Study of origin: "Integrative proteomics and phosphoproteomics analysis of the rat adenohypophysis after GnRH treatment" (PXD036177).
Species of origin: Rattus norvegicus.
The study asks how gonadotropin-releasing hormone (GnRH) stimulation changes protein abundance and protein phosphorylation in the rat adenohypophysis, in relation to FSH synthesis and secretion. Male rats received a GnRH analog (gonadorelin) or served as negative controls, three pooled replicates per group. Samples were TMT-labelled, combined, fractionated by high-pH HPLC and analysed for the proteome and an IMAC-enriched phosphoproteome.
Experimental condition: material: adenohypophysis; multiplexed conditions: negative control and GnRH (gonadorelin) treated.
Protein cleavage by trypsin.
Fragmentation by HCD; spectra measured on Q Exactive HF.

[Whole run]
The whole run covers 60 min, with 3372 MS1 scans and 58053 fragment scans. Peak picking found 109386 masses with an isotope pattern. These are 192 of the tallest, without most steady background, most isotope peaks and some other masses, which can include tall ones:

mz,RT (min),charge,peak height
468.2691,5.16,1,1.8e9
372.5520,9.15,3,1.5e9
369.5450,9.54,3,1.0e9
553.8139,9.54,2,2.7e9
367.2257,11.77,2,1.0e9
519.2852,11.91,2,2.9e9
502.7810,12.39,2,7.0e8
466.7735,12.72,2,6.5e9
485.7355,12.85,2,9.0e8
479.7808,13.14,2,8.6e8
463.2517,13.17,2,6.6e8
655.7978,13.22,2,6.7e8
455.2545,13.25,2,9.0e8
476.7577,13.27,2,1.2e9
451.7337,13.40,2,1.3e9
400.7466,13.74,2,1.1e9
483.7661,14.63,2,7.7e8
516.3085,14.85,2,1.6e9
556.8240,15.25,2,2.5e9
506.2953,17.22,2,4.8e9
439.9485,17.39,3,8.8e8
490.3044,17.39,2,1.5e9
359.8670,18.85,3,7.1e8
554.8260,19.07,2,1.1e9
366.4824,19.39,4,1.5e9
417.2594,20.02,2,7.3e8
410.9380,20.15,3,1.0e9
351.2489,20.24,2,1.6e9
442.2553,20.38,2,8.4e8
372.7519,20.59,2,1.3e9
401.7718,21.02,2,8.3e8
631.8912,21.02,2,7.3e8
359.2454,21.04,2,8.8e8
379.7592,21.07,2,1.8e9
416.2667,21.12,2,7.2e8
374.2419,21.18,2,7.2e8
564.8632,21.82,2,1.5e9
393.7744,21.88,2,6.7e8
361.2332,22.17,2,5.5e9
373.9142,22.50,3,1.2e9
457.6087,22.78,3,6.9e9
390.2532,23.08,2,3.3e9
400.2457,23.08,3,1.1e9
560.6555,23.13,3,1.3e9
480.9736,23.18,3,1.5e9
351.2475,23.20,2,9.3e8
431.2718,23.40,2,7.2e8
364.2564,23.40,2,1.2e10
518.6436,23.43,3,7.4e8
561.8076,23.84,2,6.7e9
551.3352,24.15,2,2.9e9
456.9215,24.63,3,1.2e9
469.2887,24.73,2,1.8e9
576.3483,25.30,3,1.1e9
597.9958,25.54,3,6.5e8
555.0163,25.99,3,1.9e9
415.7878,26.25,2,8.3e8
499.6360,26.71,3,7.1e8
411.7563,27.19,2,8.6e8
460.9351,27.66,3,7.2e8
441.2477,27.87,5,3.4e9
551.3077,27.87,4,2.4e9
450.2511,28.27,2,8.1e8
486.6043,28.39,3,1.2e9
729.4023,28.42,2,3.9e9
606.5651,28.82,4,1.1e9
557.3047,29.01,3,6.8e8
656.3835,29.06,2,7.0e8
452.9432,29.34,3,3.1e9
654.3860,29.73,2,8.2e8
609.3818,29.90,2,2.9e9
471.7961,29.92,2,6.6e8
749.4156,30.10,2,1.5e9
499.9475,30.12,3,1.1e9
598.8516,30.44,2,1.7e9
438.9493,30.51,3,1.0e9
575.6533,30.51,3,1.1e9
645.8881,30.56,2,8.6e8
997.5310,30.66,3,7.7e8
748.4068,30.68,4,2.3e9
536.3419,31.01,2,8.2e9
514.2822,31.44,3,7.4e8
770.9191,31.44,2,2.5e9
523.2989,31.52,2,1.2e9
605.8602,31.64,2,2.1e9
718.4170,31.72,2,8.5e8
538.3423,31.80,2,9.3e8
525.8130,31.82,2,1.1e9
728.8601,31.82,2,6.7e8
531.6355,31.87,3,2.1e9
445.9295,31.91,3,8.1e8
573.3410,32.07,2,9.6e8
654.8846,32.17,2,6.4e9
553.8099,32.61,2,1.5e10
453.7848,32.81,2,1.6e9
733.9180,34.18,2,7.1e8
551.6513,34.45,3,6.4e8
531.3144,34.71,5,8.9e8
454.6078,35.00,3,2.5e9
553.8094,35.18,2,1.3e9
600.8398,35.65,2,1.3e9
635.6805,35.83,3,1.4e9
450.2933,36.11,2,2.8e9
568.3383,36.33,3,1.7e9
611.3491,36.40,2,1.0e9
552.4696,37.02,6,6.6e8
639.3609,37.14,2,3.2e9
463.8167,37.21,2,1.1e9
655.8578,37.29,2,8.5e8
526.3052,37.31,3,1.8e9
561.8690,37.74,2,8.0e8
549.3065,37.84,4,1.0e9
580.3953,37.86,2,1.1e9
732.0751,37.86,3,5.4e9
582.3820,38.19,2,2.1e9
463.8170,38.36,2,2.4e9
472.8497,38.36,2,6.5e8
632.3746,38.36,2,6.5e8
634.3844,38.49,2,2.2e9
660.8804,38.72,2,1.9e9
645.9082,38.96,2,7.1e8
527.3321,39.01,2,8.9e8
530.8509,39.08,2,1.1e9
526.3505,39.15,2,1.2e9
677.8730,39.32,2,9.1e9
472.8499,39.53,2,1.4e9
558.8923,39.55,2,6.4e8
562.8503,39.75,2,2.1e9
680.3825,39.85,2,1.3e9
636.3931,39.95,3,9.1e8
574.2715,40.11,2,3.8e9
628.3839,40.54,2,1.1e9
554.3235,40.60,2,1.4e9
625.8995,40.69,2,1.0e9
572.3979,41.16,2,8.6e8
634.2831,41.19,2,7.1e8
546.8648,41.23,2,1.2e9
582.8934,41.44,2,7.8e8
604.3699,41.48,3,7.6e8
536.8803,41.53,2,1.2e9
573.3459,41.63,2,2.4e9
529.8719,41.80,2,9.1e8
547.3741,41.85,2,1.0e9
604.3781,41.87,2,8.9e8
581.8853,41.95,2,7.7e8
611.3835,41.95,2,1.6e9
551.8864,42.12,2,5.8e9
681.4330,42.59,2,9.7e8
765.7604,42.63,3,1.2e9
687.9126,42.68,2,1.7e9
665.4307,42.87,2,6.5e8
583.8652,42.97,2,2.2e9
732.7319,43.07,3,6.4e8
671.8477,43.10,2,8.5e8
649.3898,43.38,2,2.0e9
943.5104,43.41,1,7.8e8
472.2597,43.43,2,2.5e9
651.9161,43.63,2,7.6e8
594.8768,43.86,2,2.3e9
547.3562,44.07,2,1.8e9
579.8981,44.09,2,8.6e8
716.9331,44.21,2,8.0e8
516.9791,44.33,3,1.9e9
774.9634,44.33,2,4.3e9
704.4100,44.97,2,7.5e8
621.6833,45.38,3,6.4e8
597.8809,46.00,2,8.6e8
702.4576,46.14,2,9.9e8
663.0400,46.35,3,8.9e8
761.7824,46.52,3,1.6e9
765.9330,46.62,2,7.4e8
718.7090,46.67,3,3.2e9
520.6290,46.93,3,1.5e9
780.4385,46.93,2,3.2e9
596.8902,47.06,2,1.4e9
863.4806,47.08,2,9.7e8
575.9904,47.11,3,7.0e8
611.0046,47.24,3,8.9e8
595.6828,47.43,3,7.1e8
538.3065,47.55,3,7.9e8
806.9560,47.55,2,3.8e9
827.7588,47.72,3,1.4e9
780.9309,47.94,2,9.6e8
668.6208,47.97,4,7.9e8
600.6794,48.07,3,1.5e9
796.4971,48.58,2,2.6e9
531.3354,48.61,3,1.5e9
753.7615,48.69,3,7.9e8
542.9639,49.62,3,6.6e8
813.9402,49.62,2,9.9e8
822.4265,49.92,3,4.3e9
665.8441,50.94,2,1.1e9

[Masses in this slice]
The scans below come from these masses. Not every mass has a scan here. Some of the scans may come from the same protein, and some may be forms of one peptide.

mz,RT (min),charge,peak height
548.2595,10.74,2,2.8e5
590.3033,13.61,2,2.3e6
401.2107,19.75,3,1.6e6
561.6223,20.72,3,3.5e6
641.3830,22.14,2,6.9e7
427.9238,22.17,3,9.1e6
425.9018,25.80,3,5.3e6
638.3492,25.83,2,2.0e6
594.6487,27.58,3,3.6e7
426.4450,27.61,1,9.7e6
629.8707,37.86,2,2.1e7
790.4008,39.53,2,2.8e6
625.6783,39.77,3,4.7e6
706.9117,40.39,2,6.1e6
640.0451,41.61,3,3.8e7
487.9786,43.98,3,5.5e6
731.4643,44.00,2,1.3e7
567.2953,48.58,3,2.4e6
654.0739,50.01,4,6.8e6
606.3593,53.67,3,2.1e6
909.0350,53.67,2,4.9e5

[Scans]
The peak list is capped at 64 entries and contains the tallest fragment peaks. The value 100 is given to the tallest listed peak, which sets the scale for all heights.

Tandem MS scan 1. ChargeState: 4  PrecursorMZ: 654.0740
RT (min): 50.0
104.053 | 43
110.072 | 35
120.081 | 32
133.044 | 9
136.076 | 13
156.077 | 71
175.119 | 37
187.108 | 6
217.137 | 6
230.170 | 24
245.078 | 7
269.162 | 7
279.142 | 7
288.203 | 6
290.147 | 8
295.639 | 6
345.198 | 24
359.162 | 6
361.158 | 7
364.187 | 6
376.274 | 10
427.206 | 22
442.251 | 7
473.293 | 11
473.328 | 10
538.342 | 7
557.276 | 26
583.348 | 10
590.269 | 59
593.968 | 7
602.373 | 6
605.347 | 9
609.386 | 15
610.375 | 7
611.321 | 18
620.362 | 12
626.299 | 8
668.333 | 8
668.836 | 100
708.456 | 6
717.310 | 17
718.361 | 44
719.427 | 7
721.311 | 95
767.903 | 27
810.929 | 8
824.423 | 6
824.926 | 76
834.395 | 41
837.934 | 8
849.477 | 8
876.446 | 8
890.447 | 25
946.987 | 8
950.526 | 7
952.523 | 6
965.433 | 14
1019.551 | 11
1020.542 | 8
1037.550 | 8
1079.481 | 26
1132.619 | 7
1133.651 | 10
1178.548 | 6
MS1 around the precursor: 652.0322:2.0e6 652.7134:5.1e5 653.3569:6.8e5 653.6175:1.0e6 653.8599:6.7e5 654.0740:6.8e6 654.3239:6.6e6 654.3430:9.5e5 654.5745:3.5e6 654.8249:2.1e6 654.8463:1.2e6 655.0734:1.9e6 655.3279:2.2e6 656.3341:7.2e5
Top hit: [+229.1629]-DPDC[+57.0215]FK[+229.1629]DVVNMLMYHDR
Match probability: 99%
Other contenders: none
Source protein: Glycogen phosphorylase, brain form (Pygb, P53534)
Peak labels: 175.119 (y1 +R) | 290.147 (y2 +D) | 427.206 (y3 +H) | 590.269 (y4 +Y) | 295.639 (y4(2+)) | 721.311 (y5 +M) | 361.158 (y5(2+)) | 834.395 (y6 +L) | 965.433 (y7 +M) | 1079.481 (y8 +N) | 1178.548 (y9 +V) | 345.198 (b1 +[+229.1629]-D) | 442.251 (b2 +P) | 557.276 (b3 +D) | 717.310 (b4 +C[+57.0215]) | 611.321 (b6(2+) +FK[+229.1629]) | 668.836 (b7(2+) +D) | 767.903 (b9(2+) +VV) | 824.926 (b10(2+) +N) | 890.447 (b11(2+) +M) | 946.987 (b12(2+) +L) | 473.293 (internal K[+229.1629]D) | 620.362 (internal FK[+229.1629]D) | 719.427 (internal FK[+229.1629]DV) | 104.053 (imm. M) | 110.072 (imm. H) | 120.081 (imm. F) | 133.044 (imm. C(cam)) | 136.076 (imm. Y) | 230.170 (intact tag)

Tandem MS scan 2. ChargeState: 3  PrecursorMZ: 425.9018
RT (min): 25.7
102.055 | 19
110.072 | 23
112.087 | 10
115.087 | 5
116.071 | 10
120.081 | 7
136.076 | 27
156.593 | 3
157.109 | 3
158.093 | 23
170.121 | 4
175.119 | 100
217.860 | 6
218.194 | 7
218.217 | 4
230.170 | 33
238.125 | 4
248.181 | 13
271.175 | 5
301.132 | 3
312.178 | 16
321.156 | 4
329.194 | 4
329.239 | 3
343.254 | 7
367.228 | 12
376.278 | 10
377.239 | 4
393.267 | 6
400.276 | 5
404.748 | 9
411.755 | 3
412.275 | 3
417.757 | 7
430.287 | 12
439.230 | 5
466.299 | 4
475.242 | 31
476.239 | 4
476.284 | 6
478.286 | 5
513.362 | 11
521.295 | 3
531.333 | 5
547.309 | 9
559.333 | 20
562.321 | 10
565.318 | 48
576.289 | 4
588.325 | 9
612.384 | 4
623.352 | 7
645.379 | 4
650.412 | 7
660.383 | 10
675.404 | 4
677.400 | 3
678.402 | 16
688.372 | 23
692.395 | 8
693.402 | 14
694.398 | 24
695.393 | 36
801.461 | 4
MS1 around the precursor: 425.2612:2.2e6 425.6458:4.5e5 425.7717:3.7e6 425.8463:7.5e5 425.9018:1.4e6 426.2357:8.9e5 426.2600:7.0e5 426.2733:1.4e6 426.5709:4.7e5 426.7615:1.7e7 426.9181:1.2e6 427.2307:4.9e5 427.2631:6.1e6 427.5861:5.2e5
Top hit: [+229.1629]-LSEELYHR
Match probability: 99%
Other contenders: none
Source protein: Hexosyltransferase (Chpf2, D4ADR5)
Peak labels: 175.119 (y1 +R) | 312.178 (y2 +H) | 156.593 (y2(2+)) | 475.242 (y3 +Y) | 238.125 (y3(2+)) | 588.325 (y4 +L) | 343.254 (b1 +[+229.1629]-L) | 430.287 (b2 +S) | 559.333 (b3 +E) | 688.372 (b4 +E) | 801.461 (b5 +L) | 157.109 (y1-H2O) | 158.093 (y1-NH3) | 412.275 (b2-H2O) | 531.333 (a3) | 301.132 (internal YH) | 102.055 (imm. E) | 110.072 (imm. H) | 112.087 (imm. R-NH3) | 136.076 (imm. Y) | 230.170 (intact tag)

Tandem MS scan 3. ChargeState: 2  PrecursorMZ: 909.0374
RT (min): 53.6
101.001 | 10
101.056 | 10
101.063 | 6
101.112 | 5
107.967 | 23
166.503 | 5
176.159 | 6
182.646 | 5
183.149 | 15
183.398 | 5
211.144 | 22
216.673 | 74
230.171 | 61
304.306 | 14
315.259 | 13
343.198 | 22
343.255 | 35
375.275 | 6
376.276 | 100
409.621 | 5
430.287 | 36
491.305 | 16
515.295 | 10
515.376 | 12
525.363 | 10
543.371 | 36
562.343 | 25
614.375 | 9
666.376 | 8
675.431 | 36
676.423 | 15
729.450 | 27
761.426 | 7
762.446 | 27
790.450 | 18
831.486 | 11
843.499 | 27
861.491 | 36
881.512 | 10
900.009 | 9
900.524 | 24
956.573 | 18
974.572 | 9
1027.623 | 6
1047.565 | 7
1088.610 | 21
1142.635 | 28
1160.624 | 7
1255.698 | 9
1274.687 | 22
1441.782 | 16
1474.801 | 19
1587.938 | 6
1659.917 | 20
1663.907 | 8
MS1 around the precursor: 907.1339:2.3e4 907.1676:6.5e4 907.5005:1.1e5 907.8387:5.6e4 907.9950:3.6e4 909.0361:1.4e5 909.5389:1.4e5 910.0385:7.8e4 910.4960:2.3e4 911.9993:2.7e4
Top hit: [+229.1629]-LSIWNIADIADK[+229.1629]
Match probability: 99%
Other contenders: none
Source protein: WD repeat-containing protein 7 (Wdr7, Q9ERH3)
Peak labels: 376.276 (y1 +K[+229.1629]) | 491.305 (y2 +D) | 562.343 (y3 +A) | 675.431 (y4 +I) | 790.450 (y5 +D) | 861.491 (y6 +A) | 974.572 (y7 +I) | 1088.610 (y8 +N) | 1274.687 (y9 +W) | 1474.801 (y11 +SI) | 343.255 (b1 +[+229.1629]-L) | 430.287 (b2 +S) | 543.371 (b3 +I) | 729.450 (b4 +W) | 843.499 (b5 +N) | 956.573 (b6 +I) | 1027.623 (b7 +A) | 1142.635 (b8 +D) | 1441.782 (b11 +IAD) | 525.363 (b3-H2O) | 315.259 (a1) | 515.376 (a3) | 900.524 (p-NH3(2+)) | 230.171 (intact tag)

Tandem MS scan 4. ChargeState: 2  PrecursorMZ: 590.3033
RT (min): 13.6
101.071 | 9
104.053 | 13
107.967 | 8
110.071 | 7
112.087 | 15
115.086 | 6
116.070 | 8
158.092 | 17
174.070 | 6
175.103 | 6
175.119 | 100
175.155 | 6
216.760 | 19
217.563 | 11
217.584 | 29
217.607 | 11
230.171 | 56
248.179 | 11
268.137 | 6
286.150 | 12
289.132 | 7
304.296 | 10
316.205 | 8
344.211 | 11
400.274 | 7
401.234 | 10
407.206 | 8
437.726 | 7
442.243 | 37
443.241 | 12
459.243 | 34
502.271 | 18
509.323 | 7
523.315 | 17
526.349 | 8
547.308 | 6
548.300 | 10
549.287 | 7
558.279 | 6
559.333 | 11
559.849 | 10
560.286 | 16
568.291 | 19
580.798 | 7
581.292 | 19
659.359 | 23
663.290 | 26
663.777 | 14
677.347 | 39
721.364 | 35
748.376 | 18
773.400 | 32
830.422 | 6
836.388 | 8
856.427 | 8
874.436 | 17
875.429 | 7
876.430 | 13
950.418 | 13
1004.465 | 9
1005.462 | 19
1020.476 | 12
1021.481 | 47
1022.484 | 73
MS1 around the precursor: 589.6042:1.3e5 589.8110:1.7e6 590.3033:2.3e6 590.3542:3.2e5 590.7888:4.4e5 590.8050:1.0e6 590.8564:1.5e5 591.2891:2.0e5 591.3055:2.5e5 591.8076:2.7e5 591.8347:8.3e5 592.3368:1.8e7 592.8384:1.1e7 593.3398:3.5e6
Top hit: [+229.1629]-NN[+0.9840]TVNTMR
Match probability: 99%
Other contenders: none
Source protein: Glycogen phosphorylase, brain form (Pygb, P53534) (or a close relative)
Peak labels: 175.119 (y1 +R) | 407.206 (y3 +TM) | 721.364 (y6 +TVN) | 836.388 (y7 +N[+0.9840]) | 344.211 (b1 +[+229.1629]-N) | 459.243 (b2 +N[+0.9840]) | 560.286 (b3 +T) | 659.359 (b4 +V) | 773.400 (b5 +N) | 874.436 (b6 +T) | 158.092 (y1-NH3) | 289.132 (y2-NH3) | 856.427 (b6-H2O) | 581.292 (p-H2O(2+)) | 104.053 (imm. M) | 112.087 (imm. R-NH3) | 230.171 (intact tag)

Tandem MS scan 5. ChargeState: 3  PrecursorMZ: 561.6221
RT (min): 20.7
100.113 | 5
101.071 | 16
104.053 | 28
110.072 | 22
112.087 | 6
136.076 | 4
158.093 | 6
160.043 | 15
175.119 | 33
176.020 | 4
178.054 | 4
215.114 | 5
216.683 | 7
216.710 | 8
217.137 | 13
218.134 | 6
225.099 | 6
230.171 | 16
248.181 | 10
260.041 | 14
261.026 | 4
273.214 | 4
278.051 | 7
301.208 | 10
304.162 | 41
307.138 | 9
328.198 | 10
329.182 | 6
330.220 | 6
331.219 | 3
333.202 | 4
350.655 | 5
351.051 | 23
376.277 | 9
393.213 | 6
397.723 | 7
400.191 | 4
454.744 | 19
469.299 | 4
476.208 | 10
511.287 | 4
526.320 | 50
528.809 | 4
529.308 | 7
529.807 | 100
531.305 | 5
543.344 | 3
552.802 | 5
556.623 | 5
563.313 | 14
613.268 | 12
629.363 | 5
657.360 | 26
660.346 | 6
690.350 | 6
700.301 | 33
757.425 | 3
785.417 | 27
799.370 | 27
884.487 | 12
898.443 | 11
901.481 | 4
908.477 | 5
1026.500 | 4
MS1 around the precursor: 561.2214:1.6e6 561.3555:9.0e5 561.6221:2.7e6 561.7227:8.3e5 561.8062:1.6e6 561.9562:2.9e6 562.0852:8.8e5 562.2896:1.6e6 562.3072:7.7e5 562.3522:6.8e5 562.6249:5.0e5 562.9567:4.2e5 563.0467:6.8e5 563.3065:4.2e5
Top hit: [+229.1629]-APAGMQVVSHGDER
Match probability: 99%
Other contenders: none
Source protein: Hexosyltransferase (Chpf2, D4ADR5)
Peak labels: 175.119 (y1 +R) | 304.162 (y2 +E) | 476.208 (y4 +GD) | 613.268 (y5 +H) | 307.138 (y5(2+)) | 700.301 (y6 +S) | 350.655 (y6(2+)) | 799.370 (y7 +V) | 400.191 (y7(2+)) | 898.443 (y8 +V) | 1026.500 (y9 +Q) | 301.208 (b1 +[+229.1629]-A) | 469.299 (b3 +PA) | 526.320 (b4 +G) | 657.360 (b5 +M) | 785.417 (b6 +Q) | 884.487 (b7 +V) | 690.350 (b12(2+)) | 158.093 (y1-NH3) | 273.214 (a1) | 629.363 (a5) | 757.425 (a6) | 225.099 (internal SH) | 101.071 (imm. Q) | 104.053 (imm. M) | 110.072 (imm. H) | 112.087 (imm. R-NH3) | 230.171 (intact tag)

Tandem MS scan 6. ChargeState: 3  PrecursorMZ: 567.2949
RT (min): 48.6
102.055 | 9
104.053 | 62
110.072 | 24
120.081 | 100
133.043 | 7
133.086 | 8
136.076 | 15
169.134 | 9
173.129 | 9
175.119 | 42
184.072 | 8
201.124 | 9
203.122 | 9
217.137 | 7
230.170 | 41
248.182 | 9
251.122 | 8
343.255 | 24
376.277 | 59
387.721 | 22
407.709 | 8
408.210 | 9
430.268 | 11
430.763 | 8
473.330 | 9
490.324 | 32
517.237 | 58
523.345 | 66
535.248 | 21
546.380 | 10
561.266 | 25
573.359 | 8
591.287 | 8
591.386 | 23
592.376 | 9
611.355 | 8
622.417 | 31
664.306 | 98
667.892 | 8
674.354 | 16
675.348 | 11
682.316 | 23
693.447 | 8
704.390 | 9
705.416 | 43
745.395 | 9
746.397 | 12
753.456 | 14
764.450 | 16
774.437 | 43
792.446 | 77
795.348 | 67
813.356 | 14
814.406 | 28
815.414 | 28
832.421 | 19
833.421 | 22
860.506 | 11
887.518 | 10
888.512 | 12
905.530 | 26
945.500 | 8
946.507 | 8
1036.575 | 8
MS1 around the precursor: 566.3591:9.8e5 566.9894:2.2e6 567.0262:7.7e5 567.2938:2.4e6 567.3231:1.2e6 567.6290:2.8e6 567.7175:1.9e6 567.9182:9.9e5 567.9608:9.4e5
Top hit: not identified

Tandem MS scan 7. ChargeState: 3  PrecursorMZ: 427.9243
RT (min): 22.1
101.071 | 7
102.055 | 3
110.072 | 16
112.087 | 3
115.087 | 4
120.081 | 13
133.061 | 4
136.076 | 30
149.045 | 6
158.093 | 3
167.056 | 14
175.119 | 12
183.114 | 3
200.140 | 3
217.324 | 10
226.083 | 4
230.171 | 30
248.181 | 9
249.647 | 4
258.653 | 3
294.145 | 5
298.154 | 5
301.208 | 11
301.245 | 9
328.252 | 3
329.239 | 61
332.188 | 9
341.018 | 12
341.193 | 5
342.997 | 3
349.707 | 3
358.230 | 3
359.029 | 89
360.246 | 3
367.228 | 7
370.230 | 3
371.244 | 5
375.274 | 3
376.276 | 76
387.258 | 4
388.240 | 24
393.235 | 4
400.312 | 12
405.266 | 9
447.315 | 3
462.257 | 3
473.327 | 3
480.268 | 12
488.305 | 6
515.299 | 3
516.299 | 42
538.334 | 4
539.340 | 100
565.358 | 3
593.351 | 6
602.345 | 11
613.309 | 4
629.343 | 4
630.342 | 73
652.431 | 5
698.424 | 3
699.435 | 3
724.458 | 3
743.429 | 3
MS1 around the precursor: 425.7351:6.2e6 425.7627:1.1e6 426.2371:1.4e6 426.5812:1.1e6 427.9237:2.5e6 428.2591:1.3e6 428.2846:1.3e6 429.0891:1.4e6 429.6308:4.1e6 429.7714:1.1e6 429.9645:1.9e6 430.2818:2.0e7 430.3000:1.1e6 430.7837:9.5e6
Top hit: [+229.1629]-ASQNIYK[+229.1629]
Match probability: 99%
Other contenders: none
Source protein: Ig-like domain-containing protein (A0ABK0M3W3)
Peak labels: 376.276 (y1 +K[+229.1629]) | 539.340 (y2 +Y) | 301.208 (b1 +[+229.1629]-A) | 388.240 (b2 +S) | 516.299 (b3 +Q) | 630.342 (b4 +N) | 743.429 (b5 +I) | 370.230 (b2-H2O) | 613.309 (b4-NH3) | 360.246 (a2) | 488.305 (a3) | 602.345 (a4) | 101.071 (imm. Q) | 136.076 (imm. Y) | 230.171 (intact tag)

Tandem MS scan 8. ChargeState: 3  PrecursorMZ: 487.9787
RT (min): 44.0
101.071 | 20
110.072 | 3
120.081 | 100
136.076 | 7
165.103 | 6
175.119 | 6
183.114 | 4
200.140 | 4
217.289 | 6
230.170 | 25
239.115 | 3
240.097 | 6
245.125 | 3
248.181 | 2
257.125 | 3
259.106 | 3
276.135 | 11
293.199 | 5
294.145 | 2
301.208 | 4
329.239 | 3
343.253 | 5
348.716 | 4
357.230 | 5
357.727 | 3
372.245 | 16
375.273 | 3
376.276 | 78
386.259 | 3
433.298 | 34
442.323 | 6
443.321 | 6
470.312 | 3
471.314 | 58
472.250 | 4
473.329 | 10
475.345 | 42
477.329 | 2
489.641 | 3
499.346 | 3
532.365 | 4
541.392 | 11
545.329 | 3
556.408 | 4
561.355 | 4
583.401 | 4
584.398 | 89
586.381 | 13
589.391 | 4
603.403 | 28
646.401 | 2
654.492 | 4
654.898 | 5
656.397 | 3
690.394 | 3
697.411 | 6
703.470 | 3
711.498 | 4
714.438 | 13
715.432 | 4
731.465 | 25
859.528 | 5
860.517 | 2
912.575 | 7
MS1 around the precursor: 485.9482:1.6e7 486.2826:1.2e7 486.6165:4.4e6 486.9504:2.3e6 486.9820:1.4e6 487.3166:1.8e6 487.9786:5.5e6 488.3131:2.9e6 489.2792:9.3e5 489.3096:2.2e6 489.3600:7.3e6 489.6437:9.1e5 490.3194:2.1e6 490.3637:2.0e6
Top hit: [+229.1629]-AAVLFQQVK[+229.1629]
Match probability: 99%
Other contenders: none
Source protein: WD repeat-containing protein 7 (Wdr7, Q9ERH3)
Peak labels: 376.276 (y1 +K[+229.1629]) | 475.345 (y2 +V) | 603.403 (y3 +Q) | 301.208 (b1 +[+229.1629]-A) | 372.245 (b2 +A) | 471.314 (b3 +V) | 584.398 (b4 +L) | 731.465 (b5 +F) | 859.528 (b6 +Q) | 586.381 (y3-NH3) | 714.438 (y4-NH3) | 443.321 (a3) | 703.470 (a5) | 257.125 (internal QQ) | 276.135 (internal FQ) | 101.071 (imm. Q) | 120.081 (imm. F) | 230.170 (intact tag)

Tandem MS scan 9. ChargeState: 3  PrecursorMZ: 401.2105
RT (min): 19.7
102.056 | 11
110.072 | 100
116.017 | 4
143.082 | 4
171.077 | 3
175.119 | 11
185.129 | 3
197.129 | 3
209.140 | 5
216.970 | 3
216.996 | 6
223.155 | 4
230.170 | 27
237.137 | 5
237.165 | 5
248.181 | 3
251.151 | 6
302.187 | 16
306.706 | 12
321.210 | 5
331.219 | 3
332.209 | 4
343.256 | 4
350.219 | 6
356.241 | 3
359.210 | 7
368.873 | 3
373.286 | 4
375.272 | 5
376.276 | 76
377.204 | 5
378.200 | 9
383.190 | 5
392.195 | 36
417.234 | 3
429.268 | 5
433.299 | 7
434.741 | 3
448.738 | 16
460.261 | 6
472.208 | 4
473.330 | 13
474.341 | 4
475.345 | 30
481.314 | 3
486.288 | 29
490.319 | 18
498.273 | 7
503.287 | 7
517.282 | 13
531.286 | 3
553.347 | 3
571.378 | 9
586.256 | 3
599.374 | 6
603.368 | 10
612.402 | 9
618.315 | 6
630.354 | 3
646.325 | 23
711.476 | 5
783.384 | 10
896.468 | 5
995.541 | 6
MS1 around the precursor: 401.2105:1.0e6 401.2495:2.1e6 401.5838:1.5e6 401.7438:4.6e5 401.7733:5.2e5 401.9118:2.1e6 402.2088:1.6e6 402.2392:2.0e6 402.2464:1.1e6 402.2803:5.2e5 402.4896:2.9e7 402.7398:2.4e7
Top hit: [+229.1629]-LC[+57.0215]LNC[+57.0215]HR
Match probability: 95%
Other contenders: none
Source protein: VWFA and cache domain-containing protein 1 (Cachd1, A0A8I6A388)
Peak labels: 175.119 (y1 +R) | 472.208 (y3 +C[+57.0215]H) | 586.256 (y4 +N) | 343.256 (b1 +[+229.1629]-L) | 503.287 (b2 +C[+57.0215]) | 110.072 (imm. H) | 230.170 (intact tag)

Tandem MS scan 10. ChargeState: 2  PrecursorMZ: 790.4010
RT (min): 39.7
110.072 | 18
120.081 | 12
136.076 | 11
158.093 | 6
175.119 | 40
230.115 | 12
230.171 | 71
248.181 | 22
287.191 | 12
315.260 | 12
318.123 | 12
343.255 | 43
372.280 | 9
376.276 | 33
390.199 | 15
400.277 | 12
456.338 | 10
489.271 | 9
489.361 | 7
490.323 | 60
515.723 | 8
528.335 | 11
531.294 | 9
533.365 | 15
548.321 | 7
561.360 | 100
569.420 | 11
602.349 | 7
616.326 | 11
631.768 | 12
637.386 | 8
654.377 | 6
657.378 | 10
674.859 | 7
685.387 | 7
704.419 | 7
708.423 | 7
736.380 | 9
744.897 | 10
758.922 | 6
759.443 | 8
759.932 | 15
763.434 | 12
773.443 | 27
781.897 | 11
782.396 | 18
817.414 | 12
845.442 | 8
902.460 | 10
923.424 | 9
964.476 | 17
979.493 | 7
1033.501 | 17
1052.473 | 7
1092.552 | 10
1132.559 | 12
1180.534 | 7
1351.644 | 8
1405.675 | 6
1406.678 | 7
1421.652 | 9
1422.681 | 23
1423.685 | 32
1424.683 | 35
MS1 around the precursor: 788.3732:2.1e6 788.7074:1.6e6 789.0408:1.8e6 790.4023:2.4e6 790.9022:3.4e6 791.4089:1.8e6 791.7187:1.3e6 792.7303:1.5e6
Top hit: [+229.1629]-GLQEC[+57.0215]FPAIC[+57.0215]R
Match probability: 99%
Other contenders: none
Source protein: WD repeat-containing protein 7 (Wdr7, Q9ERH3)
Peak labels: 175.119 (y1 +R) | 616.326 (y5) | 923.424 (y7 +C[+57.0215]F) | 1052.473 (y8 +E) | 1180.534 (y9 +Q) | 287.191 (b1 +[+229.1629]-G) | 400.277 (b2 +L) | 528.335 (b3 +Q) | 657.378 (b4 +E) | 817.414 (b5 +C[+57.0215]) | 964.476 (b6 +F) | 1132.559 (b8 +PA) | 1405.675 (b10 +IC[+57.0215]) | 158.093 (y1-NH3) | 318.123 (y2-NH3) | 372.280 (a2) | 781.897 (p-NH3(2+)) | 120.081 (imm. F) | 230.171 (intact tag) | 782.396 (p-NH3(2+) iso1) | 1406.678 (b10 iso1)

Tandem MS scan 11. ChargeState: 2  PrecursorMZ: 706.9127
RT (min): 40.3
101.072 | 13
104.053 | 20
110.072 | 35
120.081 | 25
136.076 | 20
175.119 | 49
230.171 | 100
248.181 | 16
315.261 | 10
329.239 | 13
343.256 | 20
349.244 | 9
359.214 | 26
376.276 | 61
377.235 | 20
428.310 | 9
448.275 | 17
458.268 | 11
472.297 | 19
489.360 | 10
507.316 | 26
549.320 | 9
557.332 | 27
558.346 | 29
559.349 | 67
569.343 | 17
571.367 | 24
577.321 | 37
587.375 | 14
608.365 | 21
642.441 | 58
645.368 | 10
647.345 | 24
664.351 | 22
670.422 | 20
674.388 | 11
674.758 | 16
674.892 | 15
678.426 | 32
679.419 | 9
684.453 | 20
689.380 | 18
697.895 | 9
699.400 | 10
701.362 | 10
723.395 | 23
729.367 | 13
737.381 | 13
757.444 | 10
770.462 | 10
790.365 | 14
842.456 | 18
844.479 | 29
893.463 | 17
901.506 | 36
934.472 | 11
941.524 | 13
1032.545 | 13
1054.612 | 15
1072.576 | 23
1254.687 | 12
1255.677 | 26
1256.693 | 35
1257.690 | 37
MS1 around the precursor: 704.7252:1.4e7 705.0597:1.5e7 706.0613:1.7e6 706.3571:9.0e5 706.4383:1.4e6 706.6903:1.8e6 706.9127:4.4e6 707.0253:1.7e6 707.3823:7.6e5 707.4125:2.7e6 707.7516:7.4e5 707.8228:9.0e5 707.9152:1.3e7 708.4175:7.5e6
Top hit: [+229.1629]-ELVIC[+57.0215]PPVTR
Match probability: 99%
Other contenders: none
Source protein: WD repeat-containing protein 7 (Wdr7, Q9ERH3)
Peak labels: 175.119 (y1 +R) | 569.343 (y5) | 729.367 (y6 +C[+57.0215]) | 842.456 (y7 +I) | 1054.612 (y9 +LV) | 359.214 (b1 +[+229.1629]-E) | 472.297 (b2 +L) | 571.367 (b3 +V) | 684.453 (b4 +I) | 844.479 (b5 +C[+57.0215]) | 941.524 (b6 +P) | 230.171 (intact tag)

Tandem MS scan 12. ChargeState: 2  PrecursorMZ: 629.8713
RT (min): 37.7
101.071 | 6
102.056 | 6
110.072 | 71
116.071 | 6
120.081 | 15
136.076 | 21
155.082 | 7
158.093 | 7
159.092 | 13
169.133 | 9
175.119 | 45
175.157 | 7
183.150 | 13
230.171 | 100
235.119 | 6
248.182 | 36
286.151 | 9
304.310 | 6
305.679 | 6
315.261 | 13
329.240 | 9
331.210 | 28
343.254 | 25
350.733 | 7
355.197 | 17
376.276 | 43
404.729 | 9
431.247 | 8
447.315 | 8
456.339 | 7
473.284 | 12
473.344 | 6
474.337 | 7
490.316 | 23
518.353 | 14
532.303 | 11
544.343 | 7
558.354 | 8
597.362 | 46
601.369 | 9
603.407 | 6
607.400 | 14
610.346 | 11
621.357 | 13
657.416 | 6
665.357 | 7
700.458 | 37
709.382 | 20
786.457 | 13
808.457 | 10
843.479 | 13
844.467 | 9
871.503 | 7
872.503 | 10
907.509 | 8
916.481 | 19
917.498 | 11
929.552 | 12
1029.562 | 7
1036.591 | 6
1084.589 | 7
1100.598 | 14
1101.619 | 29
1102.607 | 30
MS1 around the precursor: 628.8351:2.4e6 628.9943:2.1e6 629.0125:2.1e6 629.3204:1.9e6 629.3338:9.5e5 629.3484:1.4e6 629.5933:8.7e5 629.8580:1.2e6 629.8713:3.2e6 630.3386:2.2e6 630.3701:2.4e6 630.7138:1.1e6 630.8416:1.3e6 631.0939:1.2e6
Top hit: [+229.1629]-LSNLEGLGAR
Match probability: 99%
Other contenders: none
Source protein: Hexosyltransferase (Chpf2, D4ADR5)
Peak labels: 175.119 (y1 +R) | 473.284 (y5) | 916.481 (y9) | 343.254 (b1 +[+229.1629]-L) | 657.416 (b4 +SNL) | 786.457 (b5 +E) | 843.479 (b6 +G) | 158.093 (y1-NH3) | 286.151 (y3-NH3) | 315.261 (a1) | 621.357 (p-NH3(2+)) | 102.056 (imm. E) | 230.171 (intact tag)
Likely also present: [+229.1629]-HNLDVVSPVPINK[+229.1629] (3+, m/z 630.71): 376.276 (y1) | 490.316 (y2) | 603.407 (y3) | 700.458 (y4) | 709.382 (b4) | 808.457 (b5)

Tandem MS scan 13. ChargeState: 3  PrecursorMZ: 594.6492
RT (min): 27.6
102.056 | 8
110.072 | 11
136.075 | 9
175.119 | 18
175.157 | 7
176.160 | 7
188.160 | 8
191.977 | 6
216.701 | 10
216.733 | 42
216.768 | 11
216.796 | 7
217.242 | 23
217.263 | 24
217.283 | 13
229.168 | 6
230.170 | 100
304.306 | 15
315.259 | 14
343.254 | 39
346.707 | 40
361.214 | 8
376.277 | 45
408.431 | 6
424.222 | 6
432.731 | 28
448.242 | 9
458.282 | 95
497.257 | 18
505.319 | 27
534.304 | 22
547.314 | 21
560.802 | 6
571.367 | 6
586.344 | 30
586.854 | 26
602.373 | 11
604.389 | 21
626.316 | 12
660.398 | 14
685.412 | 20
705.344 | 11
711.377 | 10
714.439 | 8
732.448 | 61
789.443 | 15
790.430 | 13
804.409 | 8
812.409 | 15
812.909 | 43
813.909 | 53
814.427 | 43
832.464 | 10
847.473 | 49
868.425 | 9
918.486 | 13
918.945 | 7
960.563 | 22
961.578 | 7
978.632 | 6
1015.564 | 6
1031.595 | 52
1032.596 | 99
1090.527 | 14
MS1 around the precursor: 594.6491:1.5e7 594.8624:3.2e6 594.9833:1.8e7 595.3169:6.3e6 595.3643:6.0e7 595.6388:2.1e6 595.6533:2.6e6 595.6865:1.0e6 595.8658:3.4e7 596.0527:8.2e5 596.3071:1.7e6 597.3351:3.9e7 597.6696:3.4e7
Top hit: [+229.1629]-MSVIEEGDC[+57.0215]K[+229.1629]R
Match probability: 99%
Other contenders: none
Source protein: Glycogen phosphorylase, brain form (Pygb, P53534)
Peak labels: 175.119 (y1 +R) | 346.707 (y3(2+) +C[+57.0215]K[+229.1629]) | 432.731 (y5(2+) +GD) | 497.257 (y6(2+) +E) | 711.377 (y10(2+)) | 361.214 (b1 +[+229.1629]-M) | 448.242 (b2 +S) | 547.314 (b3 +V) | 660.398 (b4 +I) | 789.443 (b5 +E) | 918.486 (b6 +E) | 1090.527 (b8 +GD) | 804.409 (b10(2+) +C[+57.0215]K[+229.1629]) | 424.222 (y5-NH3(2+)) | 102.056 (imm. E) | 230.170 (intact tag)

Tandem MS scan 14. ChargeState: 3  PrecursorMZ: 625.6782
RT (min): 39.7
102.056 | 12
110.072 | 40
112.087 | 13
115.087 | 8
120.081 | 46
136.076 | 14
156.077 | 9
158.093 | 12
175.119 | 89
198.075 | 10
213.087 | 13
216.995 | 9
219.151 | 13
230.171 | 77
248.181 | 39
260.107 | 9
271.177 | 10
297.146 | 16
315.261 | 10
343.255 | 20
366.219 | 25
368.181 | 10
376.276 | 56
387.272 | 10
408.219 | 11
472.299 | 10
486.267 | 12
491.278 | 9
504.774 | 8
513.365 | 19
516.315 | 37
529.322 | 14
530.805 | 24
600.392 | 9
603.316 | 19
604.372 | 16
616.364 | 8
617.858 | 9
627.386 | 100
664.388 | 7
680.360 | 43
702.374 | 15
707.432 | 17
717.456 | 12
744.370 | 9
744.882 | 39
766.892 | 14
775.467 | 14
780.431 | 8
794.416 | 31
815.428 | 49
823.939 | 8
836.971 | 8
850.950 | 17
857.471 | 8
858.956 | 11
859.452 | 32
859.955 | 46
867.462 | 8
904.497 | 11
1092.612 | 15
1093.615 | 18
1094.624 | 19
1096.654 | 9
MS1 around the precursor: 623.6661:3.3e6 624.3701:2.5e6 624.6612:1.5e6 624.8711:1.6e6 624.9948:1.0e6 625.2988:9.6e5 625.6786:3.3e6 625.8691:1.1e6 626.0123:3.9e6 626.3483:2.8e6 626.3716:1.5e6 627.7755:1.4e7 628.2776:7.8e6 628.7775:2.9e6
Top hit: [+229.1629]-IEGVFERPSDEVIR
Match probability: 99%
Other contenders: none
Source protein: Inositol-tetrakisphosphate 1-kinase (Itpk1, A0A0G2K7L4)
Peak labels: 175.119 (y1 +R) | 387.272 (y3 +VI) | 516.315 (y4 +E) | 815.428 (y7 +PSD) | 408.219 (y7(2+)) | 486.267 (y8(2+) +R) | 702.374 (y12(2+)) | 766.892 (y13(2+) +E) | 343.255 (b1 +[+229.1629]-I) | 472.299 (b2 +E) | 529.322 (b3 +G) | 904.497 (b6 +VFE) | 530.805 (b7(2+) +R) | 680.360 (b10(2+) +PSD) | 744.882 (b11(2+) +E) | 794.416 (b12(2+) +V) | 850.950 (b13(2+) +I) | 158.093 (y1-NH3) | 271.177 (y2-NH3) | 315.261 (a1) | 102.056 (imm. E) | 112.087 (imm. R-NH3) | 120.081 (imm. F) | 230.171 (intact tag)

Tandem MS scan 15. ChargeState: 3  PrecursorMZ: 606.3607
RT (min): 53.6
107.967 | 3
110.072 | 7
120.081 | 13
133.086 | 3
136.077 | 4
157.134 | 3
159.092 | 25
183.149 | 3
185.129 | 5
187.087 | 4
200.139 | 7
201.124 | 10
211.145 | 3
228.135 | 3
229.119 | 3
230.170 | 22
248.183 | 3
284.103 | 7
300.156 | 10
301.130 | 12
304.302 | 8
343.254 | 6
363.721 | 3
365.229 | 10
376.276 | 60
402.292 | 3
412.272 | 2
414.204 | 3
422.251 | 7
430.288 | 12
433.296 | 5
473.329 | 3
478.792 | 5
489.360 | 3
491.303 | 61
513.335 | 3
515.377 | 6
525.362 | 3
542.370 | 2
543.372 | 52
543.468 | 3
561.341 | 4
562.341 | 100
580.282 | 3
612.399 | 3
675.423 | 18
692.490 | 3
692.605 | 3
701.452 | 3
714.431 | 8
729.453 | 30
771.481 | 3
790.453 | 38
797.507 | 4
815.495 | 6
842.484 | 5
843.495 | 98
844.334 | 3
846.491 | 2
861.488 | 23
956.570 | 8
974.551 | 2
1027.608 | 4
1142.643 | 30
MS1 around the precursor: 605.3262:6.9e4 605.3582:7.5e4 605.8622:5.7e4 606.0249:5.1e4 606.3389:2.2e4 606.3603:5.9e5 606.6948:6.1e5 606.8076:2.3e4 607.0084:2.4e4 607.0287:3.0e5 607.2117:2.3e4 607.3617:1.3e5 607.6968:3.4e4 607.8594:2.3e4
The same neutral mass as scan 3, in a different charge state and at about the same time. Shared peaks include scan 3's b7, b8, y1, y2, y3, y4, y5 and y6.
Top hit: [+229.1629]-LSIWNIADIADK[+229.1629]
Match probability: 99%
Other contenders: none
Source protein: WD repeat-containing protein 7 (Wdr7, Q9ERH3)
Peak labels: 376.276 (y1 +K[+229.1629]) | 491.303 (y2 +D) | 562.341 (y3 +A) | 675.423 (y4 +I) | 790.453 (y5 +D) | 861.488 (y6 +A) | 343.254 (b1 +[+229.1629]-L) | 430.288 (b2 +S) | 543.372 (b3 +I) | 729.453 (b4 +W) | 843.495 (b5 +N) | 956.570 (b6 +I) | 1027.608 (b7 +A) | 1142.643 (b8 +D) | 412.272 (b2-H2O) | 525.362 (b3-H2O) | 402.292 (a2) | 515.377 (a3) | 701.452 (a4) | 815.495 (a5) | 157.134 (internal IA-CO) | 185.129 (internal IA) | 200.139 (internal NI-CO) | 201.124 (internal SI) | 228.135 (internal NI) | 229.119 (internal DI) | 300.156 (internal IAD) | 301.130 (internal WN) | 159.092 (imm. W) | 230.170 (intact tag)

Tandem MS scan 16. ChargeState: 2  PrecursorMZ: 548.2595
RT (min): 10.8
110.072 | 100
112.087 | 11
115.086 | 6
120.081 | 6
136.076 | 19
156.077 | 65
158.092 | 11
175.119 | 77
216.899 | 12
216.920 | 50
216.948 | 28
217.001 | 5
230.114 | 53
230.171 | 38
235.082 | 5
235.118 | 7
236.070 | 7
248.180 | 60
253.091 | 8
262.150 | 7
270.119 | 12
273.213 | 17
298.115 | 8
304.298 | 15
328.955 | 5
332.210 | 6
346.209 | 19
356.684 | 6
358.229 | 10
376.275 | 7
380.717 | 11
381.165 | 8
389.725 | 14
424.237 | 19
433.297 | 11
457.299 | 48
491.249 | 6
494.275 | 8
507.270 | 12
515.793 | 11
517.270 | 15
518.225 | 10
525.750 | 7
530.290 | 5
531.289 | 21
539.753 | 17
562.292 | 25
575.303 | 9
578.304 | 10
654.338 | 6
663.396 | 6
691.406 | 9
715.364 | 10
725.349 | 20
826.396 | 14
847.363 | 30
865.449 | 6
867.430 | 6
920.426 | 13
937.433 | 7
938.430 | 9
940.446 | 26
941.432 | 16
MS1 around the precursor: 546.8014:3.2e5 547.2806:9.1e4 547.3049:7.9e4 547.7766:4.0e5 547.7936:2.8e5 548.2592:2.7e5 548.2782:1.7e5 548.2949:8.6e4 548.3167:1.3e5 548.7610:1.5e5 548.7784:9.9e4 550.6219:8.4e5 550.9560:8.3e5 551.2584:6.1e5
Top hit: [+229.1629]-TC[+57.0215]AYTNH
Match probability: 95%
Other contenders: none
Source protein: Glycogen phosphorylase, brain form (Pygb, P53534) (or a close relative)
Peak labels: 156.077 (y1 +H) | 270.119 (y2 +N) | 491.249 (b2 +[+229.1629]-TC[+57.0215]) | 562.292 (b3 +A) | 725.349 (b4 +Y) | 826.396 (b5 +T) | 940.446 (b6 +N) | 253.091 (y2-NH3) | 110.072 (imm. H) | 136.076 (imm. Y) | 230.171 (intact tag)

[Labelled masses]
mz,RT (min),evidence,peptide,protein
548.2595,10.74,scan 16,[+229.1629]-TC[+57.0215]AYTNH,Pygb (or a close relative)
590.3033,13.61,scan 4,[+229.1629]-NN[+0.9840]TVNTMR,Pygb (or a close relative)
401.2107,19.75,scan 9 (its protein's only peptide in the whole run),[+229.1629]-LC[+57.0215]LNC[+57.0215]HR,Cachd1 (rests on one peptide)
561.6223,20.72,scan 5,[+229.1629]-APAGMQVVSHGDER,Chpf2
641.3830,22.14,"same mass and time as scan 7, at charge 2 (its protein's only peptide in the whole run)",[+229.1629]-ASQNIYK[+229.1629],Ig-like domain-containing protein (A0ABK0M3W3) (rests on one peptide)
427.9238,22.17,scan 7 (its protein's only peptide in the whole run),[+229.1629]-ASQNIYK[+229.1629],Ig-like domain-containing protein (A0ABK0M3W3) (rests on one peptide)
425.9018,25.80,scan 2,[+229.1629]-LSEELYHR,Chpf2
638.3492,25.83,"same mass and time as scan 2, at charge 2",[+229.1629]-LSEELYHR,Chpf2
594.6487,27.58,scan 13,[+229.1629]-MSVIEEGDC[+57.0215]K[+229.1629]R,Pygb
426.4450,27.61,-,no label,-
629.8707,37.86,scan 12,[+229.1629]-LSNLEGLGAR,Chpf2
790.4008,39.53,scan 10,[+229.1629]-GLQEC[+57.0215]FPAIC[+57.0215]R,Wdr7
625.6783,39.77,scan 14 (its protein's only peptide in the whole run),[+229.1629]-IEGVFERPSDEVIR,Itpk1 (rests on one peptide)
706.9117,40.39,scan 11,[+229.1629]-ELVIC[+57.0215]PPVTR,Wdr7
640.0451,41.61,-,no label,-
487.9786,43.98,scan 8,[+229.1629]-AAVLFQQVK[+229.1629],Wdr7
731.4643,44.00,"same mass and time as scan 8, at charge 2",[+229.1629]-AAVLFQQVK[+229.1629],Wdr7
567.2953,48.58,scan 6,no label,-
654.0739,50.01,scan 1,[+229.1629]-DPDC[+57.0215]FK[+229.1629]DVVNMLMYHDR,Pygb
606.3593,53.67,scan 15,[+229.1629]-LSIWNIADIADK[+229.1629],Wdr7
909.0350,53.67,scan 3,[+229.1629]-LSIWNIADIADK[+229.1629],Wdr7

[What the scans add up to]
- Scans 1, 4, 13 and 16: 4 peptides of Glycogen phosphorylase, brain form (Pygb, P53534). These scans cover residues 236-243, 372-378, 429-439 and 755-771 of its 838 residues. 2 of the peptides could also come from a close relative.
- Scans 2, 5 and 12: 3 peptides of Hexosyltransferase (Chpf2, D4ADR5). These scans cover residues 142-155, 735-742 and 745-754 of its 770 residues.
- Scans 3, 8, 10, 11 and 15: 4 peptides of WD repeat-containing protein 7 (Wdr7, Q9ERH3). These scans cover residues 322-331, 353-364, 739-747 and 1343-1353 of its 1488 residues.